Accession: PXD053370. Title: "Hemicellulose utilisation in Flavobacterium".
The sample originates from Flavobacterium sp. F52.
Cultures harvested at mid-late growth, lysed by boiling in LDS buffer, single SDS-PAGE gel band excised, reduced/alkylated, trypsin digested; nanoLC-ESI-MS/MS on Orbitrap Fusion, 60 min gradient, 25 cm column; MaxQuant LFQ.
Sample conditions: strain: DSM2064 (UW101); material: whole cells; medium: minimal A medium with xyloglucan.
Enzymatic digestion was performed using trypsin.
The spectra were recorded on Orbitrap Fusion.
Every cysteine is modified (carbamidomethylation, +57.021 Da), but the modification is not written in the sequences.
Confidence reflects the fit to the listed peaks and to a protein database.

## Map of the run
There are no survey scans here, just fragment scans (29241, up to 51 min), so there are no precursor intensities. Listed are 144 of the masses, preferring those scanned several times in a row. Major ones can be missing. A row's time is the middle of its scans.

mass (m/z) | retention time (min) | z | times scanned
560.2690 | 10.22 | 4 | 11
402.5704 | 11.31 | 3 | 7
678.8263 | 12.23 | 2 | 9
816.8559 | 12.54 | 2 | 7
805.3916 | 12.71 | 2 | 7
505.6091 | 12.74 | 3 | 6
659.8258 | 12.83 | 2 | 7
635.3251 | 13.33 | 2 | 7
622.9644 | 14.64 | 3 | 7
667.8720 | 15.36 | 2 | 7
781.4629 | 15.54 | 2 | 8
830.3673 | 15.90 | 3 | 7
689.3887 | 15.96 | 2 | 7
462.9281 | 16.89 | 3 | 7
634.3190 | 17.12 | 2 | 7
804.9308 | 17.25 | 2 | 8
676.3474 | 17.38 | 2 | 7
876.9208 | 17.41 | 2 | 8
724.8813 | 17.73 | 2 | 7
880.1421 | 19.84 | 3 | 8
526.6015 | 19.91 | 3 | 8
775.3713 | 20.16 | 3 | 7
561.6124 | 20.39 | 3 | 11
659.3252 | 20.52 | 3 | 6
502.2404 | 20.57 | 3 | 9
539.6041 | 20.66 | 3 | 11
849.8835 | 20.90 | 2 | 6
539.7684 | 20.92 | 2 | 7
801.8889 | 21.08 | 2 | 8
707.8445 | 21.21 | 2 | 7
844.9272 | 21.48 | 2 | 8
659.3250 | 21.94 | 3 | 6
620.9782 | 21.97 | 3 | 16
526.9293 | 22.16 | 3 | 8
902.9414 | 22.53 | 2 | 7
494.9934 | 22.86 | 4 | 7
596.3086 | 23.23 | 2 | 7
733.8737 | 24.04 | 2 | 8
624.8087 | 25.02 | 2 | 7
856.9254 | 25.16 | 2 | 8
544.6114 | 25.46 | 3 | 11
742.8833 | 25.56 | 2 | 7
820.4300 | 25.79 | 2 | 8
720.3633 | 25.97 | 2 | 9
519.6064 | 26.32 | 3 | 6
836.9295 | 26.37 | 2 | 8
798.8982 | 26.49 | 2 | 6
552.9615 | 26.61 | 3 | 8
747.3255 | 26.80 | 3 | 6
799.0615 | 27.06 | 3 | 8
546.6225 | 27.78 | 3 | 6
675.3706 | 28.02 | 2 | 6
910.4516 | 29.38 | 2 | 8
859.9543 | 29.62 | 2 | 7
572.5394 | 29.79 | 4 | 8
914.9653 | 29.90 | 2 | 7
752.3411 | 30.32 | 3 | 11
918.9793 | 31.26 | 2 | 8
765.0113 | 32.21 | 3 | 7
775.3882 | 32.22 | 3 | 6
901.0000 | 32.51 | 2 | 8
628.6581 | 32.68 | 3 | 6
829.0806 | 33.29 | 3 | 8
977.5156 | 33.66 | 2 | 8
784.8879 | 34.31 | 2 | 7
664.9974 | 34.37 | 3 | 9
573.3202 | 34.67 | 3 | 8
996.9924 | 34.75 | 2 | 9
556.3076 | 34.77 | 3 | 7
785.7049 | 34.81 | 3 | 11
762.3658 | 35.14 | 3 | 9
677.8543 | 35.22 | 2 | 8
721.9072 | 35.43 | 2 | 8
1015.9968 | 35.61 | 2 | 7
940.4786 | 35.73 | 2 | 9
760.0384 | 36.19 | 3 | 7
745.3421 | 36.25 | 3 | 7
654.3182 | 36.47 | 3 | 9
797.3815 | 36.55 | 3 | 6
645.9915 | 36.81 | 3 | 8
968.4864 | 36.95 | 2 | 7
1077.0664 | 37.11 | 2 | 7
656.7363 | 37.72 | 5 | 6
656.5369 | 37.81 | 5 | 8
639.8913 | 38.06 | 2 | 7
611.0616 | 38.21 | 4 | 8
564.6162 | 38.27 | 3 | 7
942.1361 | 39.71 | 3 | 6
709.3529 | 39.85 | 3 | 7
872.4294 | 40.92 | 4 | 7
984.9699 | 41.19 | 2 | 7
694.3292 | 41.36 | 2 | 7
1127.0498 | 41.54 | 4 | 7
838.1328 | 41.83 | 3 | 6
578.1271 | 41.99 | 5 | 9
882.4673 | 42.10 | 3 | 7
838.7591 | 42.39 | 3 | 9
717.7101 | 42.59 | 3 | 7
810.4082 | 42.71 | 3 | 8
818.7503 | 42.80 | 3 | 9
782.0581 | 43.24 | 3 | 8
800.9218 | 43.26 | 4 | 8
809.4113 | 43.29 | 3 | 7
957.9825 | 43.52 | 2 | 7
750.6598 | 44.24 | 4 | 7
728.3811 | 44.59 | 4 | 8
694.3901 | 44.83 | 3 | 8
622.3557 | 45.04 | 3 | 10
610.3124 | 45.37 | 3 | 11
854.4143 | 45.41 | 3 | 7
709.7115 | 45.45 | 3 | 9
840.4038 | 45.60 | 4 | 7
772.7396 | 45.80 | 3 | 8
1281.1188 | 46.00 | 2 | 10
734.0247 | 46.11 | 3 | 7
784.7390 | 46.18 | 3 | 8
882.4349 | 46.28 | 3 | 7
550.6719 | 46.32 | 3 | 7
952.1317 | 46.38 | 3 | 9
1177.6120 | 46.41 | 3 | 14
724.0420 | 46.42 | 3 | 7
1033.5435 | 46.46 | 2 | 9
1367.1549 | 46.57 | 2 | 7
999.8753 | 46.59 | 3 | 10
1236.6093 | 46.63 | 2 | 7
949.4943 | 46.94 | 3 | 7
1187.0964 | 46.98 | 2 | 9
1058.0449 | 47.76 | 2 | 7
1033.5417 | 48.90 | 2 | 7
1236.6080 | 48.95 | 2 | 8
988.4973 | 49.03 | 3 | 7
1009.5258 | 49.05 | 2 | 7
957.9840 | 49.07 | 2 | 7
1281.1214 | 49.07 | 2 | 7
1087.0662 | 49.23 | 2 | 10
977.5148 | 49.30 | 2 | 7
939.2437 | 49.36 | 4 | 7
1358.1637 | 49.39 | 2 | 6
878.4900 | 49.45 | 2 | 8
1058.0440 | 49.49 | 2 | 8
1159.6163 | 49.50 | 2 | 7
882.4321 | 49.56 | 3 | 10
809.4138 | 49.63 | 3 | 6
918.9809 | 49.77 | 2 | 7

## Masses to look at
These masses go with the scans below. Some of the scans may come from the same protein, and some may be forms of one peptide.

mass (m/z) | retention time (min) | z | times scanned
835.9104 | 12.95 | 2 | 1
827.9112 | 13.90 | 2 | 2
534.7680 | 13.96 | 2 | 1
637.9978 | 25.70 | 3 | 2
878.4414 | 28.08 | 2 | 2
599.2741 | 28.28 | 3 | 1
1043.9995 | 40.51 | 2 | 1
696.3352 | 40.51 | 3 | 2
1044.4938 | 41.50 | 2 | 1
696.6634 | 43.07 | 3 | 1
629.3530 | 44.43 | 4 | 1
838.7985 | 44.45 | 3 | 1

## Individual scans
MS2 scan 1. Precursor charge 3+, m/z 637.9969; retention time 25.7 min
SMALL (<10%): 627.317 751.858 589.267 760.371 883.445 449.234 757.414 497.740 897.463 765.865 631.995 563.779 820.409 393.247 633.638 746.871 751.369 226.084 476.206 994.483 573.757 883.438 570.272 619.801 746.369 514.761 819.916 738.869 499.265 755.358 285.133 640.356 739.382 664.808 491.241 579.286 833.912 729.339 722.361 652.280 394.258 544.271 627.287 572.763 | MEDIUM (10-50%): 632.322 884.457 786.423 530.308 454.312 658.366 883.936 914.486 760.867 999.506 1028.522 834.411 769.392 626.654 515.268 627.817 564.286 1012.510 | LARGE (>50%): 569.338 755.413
Suggested sequence: RILADWENQQQHFVK 99%
Interpreted peaks:
  569.34 b5
  755.41 b6
  632.32 p-NH3+++
  884.46 b7
  786.42 y6
  530.31 y4
  454.31 b4
  658.37 y5
  914.49 y7
  760.87 b12++ isotope
  1028.52 y8
  769.39 y6-NH3
  627.82 b10++
  751.86 b12-NH3++
  760.37 b12++
  883.45 b14++
  449.23 y7-NH3++
  897.46 y7-NH3
  632.00 p-H2O+++
  563.78 b9++
  393.25 y3
  751.37 b12-H2O++
  514.76 y8++
  285.13 int. HF
  491.24 b8-NH3++
  579.29 y9++
  833.91 b13++

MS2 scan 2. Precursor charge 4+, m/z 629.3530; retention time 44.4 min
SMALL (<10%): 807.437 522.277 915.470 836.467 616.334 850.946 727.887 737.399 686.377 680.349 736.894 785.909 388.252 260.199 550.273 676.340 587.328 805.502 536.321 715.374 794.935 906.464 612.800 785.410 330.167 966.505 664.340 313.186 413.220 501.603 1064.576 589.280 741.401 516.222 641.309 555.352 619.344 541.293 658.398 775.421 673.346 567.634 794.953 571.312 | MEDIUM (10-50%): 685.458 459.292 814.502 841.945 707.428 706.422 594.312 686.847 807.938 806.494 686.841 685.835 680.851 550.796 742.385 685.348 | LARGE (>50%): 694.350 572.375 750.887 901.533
Suggested sequence: NQGLHPKPIDSAELLSEIIAQIK 99%
Interpreted peaks:
  694.35 b13++
  572.38 y5
  750.89 b14++
  901.53 y8
  685.46 y6
  459.29 y4
  814.50 y7
  841.95 b16-H2O++
  594.31 b11++
  807.94 b15++ isotope
  685.84 b13-NH3++
  550.80 b10++
  742.39 b14-NH3++
  685.35 b13-H2O++
  807.44 b15++
  522.28 a5
  915.47 b17++
  850.95 b16++
  388.25 y3
  260.20 y2
  550.27 b5
  906.46 b17-H2O++
  330.17 int. LSE
  313.19 int. IAQ
  413.22 b4
  555.35 y5-NH3
  775.42 b7
  567.63 b16+++

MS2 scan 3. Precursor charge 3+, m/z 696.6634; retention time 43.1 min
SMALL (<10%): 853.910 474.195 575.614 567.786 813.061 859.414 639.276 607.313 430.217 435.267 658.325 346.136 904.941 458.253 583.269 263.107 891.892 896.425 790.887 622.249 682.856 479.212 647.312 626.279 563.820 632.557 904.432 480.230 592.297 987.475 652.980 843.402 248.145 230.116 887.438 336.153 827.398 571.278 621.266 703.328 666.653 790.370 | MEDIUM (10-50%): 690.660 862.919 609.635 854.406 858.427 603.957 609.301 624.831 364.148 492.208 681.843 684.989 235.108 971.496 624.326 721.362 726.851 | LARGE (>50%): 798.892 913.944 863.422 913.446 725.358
Suggested sequence: N(deam)FTQFSDLYIHNGDFLR 95%
Interpreted peaks:
  798.89 y13++
  913.94 y15++ isotope
  863.42 y14++ isotope
  913.45 y15++
  725.36 y12++
  690.66 p-H2O+++
  862.92 y14++
  609.64 y15+++ isotope
  854.41 y14-NH3++
  858.43 y7
  609.30 y15+++
  624.83 y10++ isotope
  364.15 b3
  492.21 b4
  681.84 y11++
  235.11 a2
  971.50 y8
  624.33 y10++
  721.36 y6
  853.91 y14-H2O++
  474.20 b4-H2O
  575.61 y14+++
  567.79 y9++
  639.28 b5
  607.31 y5
  435.27 y3
  658.33 y16+++
  346.14 b3-H2O
  904.94 y15-NH3++
  891.89 b15-H2O++
  622.25 b5-NH3
  479.21 int. SDLY
  904.43 y15-H2O++
  336.15 a3
  621.27 b5-H2O
  790.37 y13-NH3++

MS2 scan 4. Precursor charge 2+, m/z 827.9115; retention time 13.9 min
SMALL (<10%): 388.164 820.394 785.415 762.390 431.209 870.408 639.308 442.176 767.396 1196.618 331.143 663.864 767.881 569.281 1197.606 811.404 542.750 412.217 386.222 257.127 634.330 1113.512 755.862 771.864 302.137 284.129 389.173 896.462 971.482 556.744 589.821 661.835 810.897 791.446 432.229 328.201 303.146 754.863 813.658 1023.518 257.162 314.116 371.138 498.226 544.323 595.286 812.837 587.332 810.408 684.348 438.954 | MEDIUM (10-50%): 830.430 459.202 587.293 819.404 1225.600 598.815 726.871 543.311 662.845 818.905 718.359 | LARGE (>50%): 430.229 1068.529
Suggested sequence: MAQGAKPGEGGQLPGEK 99%
Interpreted peaks:
  430.23 y4
  1068.53 y11
  459.20 b5
  587.29 b6
  819.40 p-NH3++
  1225.60 b13
  598.82 y12++
  726.87 y15++
  543.31 y5
  662.85 y14++
  818.91 p-H2O++
  718.36 y15-NH3++
  388.16 b4
  785.42 y8
  762.39 y16++
  431.21 a5
  870.41 b9
  442.18 b5-NH3
  767.40 y8-H2O
  1196.62 y12
  331.14 b3
  569.28 b6-H2O
  1197.61 a13
  412.22 y4-H2O
  634.33 y13++
  971.48 y10
  589.82 y12-H2O++
  661.84 b14++
  303.15 a3
  754.86 b16++
  257.16 int. GAK
  314.12 b3-NH3
  371.14 b4-NH3
  684.35 b7

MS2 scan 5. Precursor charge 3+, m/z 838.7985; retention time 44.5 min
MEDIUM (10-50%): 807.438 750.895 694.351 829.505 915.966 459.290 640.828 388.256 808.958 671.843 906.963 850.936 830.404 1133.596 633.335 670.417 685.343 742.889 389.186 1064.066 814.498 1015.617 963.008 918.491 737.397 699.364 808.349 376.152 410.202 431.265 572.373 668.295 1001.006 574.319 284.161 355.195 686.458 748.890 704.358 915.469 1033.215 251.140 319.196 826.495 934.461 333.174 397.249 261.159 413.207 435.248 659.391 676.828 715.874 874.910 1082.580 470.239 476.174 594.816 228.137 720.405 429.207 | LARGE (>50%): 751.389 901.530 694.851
The same neutral mass as scan 2, in a different charge state and at about the same time. The peaks in common include scan 2's b15++, b16++, b17++, y3, y4, y5, y7 and y8.
Suggested sequence: NQGLHPKPIDSAELLSEIIAQIK 90%
Interpreted peaks:
  901.53 y8
  694.85 b13++ isotope
  807.44 b15++
  750.90 b14++
  694.35 b13++
  459.29 y4
  388.26 y3
  906.96 b17-NH3++
  850.94 b16++
  685.34 b13-H2O++
  1064.07 b20++
  814.50 y7
  963.01 b18-H2O++
  572.37 y5
  915.47 b17++
  413.21 b4
  1082.58 b10-H2O

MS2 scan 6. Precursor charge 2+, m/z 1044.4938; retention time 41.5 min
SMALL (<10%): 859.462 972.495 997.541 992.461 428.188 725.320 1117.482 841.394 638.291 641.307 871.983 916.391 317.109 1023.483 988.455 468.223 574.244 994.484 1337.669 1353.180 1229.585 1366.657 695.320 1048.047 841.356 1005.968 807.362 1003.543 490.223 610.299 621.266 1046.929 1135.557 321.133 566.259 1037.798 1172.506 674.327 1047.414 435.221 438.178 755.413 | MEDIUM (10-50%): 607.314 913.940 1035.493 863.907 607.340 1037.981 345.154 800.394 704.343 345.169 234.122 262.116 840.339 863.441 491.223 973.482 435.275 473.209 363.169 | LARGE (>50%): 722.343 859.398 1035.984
Suggested sequence: NFTQFSDLYIHN(deam)GDFLR 99%
Interpreted peaks:
  722.34 y6
  859.40 y7
  1035.98 p-NH3++
  607.31 y5
  913.94 y15++
  1035.49 p-H2O++
  345.15 b3-H2O
  704.34 y6-H2O
  234.12 a2
  262.12 b2
  840.34 b7
  491.22 b4
  435.28 y3
  473.21 b4-H2O
  363.17 b3
  972.50 y8
  725.32 b6
  841.39 y7-H2O
  638.29 b5
  1229.59 b10
  1366.66 b11
  610.30 a5
  621.27 b5-NH3
  1135.56 y9

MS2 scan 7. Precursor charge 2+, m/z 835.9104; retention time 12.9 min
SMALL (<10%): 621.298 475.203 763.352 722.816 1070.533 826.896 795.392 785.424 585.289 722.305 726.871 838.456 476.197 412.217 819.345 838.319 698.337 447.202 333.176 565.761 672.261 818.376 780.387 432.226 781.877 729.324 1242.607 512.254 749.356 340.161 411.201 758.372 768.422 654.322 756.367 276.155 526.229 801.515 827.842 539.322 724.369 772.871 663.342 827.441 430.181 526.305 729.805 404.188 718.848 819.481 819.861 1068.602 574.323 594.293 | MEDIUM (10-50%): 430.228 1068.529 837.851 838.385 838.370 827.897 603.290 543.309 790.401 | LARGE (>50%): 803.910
Against scan 4, the neutral mass is about 16.00 Da heavier. The peaks in common include that scan's y4, y5, y11 and y15++. Shifted by that mass: that scan's b6 to 603.29.
Suggested sequence: M(ox)AQGAKPGEGGQLPGEK 99%
Interpreted peaks:
  803.91 p-CH4SO++
  430.23 y4
  1068.53 y11
  603.29 b6
  543.31 y5
  621.30 b13++
  826.90 p-H2O++
  726.87 y15++
  412.22 y4-H2O
  698.34 b15++
  333.18 y3
  340.16 b4-CH4SO
  276.16 y2

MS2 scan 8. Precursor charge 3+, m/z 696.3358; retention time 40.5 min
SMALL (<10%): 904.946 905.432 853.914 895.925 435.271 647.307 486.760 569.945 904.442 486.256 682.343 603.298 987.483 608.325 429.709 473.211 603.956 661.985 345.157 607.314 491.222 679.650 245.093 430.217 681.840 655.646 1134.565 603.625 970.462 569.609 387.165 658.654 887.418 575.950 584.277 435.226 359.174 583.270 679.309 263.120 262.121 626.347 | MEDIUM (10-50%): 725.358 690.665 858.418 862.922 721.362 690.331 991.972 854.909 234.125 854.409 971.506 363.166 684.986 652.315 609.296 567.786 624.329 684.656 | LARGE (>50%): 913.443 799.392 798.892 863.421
Relative to scan 3, this peptide measures about 0.98 Da lighter. Shared peaks include scan 3's y9++, y10++, y11++, y12++, y13++, y14++, y15++ and y15+++. Shifted by that mass: scan 3's b3 to 363.17, b4 to 491.22.
Suggested sequence: NFTQFSDLYIHNGDFLR 99%
Interpreted peaks:
  913.44 y15++
  799.39 y13++ isotope
  798.89 y13++
  863.42 y14++ isotope
  725.36 y12++
  690.67 p-NH3+++
  858.42 y7
  862.92 y14++
  721.36 y6
  690.33 p-H2O+++
  854.91 y14-NH3++ isotope
  234.13 a2
  854.41 y14-NH3++
  971.51 y8
  363.17 b3
  609.30 y15+++
  567.79 y9++
  624.33 y10++
  904.95 y15-H2O++ isotope
  853.91 y14-H2O++
  435.27 y3
  486.76 y8++ isotope
  904.44 y15-H2O++
  486.26 y8++
  682.34 y11++ isotope
  429.71 y7++
  473.21 b4-H2O
  345.16 b3-H2O
  607.31 y5
  491.22 b4
  245.09 b2-NH3
  681.84 y11++
  1134.57 y9
  262.12 b2

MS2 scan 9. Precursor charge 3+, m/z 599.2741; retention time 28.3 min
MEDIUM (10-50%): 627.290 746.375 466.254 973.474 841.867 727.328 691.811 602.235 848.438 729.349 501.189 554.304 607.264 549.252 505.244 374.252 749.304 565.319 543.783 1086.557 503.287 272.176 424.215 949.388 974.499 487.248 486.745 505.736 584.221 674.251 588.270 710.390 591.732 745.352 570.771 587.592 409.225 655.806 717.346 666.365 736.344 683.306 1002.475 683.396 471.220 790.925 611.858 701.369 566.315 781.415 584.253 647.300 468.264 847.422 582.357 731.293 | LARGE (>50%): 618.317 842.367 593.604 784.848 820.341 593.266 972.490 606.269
Suggested sequence: LNDAEGGHDWFHIER 99%
Interpreted peaks:
  842.37 y14++ isotope
  593.60 p-NH3+++
  784.85 y13++
  593.27 p-H2O+++
  627.29 y10++
  841.87 y14++
  727.33 y12++
  691.81 y11++
  554.30 y4
  683.31 y11-NH3++
  1002.48 y7
  701.37 y5

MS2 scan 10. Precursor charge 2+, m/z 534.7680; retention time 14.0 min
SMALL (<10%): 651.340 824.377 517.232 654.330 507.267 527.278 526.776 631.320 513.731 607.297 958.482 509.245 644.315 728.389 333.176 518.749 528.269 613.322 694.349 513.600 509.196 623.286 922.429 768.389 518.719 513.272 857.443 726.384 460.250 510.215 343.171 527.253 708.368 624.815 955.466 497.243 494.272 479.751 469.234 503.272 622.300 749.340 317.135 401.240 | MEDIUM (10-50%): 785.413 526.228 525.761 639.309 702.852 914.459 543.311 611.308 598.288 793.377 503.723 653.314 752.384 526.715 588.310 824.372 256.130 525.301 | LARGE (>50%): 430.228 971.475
Relative to scan 4, this peptide measures about 586.29 Da lighter. The peaks in common include scan 4's y4, y5, y8 and y10. Shifted by that mass: scan 4's b13 to 639.31 (b7 here).
Suggested sequence: PGEGGQLPGEK 99%
Interpreted peaks:
  430.23 y4
  971.48 y10
  785.41 y8
  526.23 b6
  525.76 p-H2O++
  639.31 b7
  914.46 y9
  543.31 y5
  611.31 a7
  793.38 b9
  256.13 a3
  525.30 y5-H2O
  728.39 y7
  333.18 y3
  509.20 b6-NH3
  922.43 b10
  768.39 y8-NH3

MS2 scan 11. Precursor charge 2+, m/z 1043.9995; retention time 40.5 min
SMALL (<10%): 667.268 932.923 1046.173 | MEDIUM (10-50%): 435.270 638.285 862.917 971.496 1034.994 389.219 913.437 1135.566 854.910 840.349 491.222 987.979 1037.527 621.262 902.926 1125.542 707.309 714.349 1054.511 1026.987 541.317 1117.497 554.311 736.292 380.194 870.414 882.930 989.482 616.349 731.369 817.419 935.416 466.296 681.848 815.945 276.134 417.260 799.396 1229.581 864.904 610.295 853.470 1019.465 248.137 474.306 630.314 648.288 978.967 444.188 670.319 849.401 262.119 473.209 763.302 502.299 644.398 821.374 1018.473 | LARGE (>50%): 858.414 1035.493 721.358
The same neutral mass as scan 8, in a different charge state and at about the same time. Recurring here: that scan's b4, y3, y6, y7, y8, y11++, y14++ and y15++.
Suggested sequence: NFTQFSDLYIHNGDFLR 99%
Interpreted peaks:
  858.41 y7
  1035.49 p-NH3++
  721.36 y6
  435.27 y3
  638.29 b5
  862.92 y14++
  971.50 y8
  1034.99 p-H2O++
  913.44 y15++
  840.35 b7
  491.22 b4
  621.26 b5-NH3
  707.31 b6-H2O
  935.42 b8-H2O
  681.85 y11++
  276.13 int. QF
  417.26 y3-H2O
  1229.58 b10
  610.30 a5
  248.14 int. QF-CO
  262.12 b2
  473.21 b4-H2O

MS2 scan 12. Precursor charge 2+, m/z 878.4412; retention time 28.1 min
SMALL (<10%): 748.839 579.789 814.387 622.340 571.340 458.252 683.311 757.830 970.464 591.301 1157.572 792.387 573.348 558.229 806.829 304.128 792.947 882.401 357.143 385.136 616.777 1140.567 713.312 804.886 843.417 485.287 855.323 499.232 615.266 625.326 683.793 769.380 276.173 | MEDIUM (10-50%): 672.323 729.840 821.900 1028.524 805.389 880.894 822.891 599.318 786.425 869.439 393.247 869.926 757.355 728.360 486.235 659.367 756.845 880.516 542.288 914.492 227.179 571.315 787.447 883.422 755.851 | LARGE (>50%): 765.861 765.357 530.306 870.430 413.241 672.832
Against scan 1, this peptide measures about 156.10 Da lighter. Shared peaks include that scan's y3, y4, y6, y7 and y8. Shifted by that mass, divided by the ion's charge: scan 1's b5 to 413.24 (b4 here), b6 to 599.32 (b5 here), b7 to 728.36 (b6 here), b13++ to 755.85 (b12++ here), b14++ to 805.39 (b13++ here).
Suggested sequence: ILADWENQQQHFVK 99%
Interpreted peaks:
  765.86 y12++ isotope
  765.36 y12++
  530.31 y4
  413.24 b4
  672.32 y10++
  729.84 y11++
  821.90 y13++
  1028.52 y8
  805.39 b13++
  599.32 b5
  786.43 y6
  869.44 p-H2O++
  393.25 y3
  869.93 p-NH3++
  728.36 b6
  486.24 int. LADW
  756.85 y12-NH3++
  914.49 y7
  227.18 b2
  755.85 b12++
  970.46 b8
  1157.57 y9
  558.23 int. WENQ

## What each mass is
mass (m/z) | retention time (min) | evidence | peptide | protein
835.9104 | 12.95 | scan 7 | M(ox)AQGAKPGEGGQLPGEK | Glutamate synthase (NADH) large subunit (A0ABY0LKX1)
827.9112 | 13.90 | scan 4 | MAQGAKPGEGGQLPGEK | Glutamate synthase (NADH) large subunit (A0ABY0LKX1)
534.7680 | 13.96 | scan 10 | PGEGGQLPGEK | Glutamate synthase (NADH) large subunit (A0ABY0LKX1)
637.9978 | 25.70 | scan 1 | RILADWENQQQHFVK | Glutamate synthase (NADH) large subunit (A0ABY0LKX1)
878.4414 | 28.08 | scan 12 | ILADWENQQQHFVK | Glutamate synthase (NADH) large subunit (A0ABY0LKX1)
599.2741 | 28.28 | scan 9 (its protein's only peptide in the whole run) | LNDAEGGHDWFHIER | Hydrolase (A0AAC9D1L4) (rests on one peptide)
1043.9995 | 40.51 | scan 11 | NFTQFSDLYIHNGDFLR | -
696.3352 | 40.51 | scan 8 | NFTQFSDLYIHNGDFLR | -
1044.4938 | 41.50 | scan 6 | NFTQFSDLYIHN(deam)GDFLR | -
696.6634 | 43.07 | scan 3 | N(deam)FTQFSDLYIHNGDFLR | -
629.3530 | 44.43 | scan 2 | NQGLHPKPIDSAELLSEIIAQIK | -
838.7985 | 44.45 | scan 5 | NQGLHPKPIDSAELLSEIIAQIK | -

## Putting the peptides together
- Scans 1, 4, 7, 10 and 12: 4 peptides of Glutamate synthase (NADH) large subunit (SAMN02927916_1754, A0ABY0LKX1, Flavobacterium anhuiense). These scans cover residues 978-994 and 1490-1504 of its 1529 residues.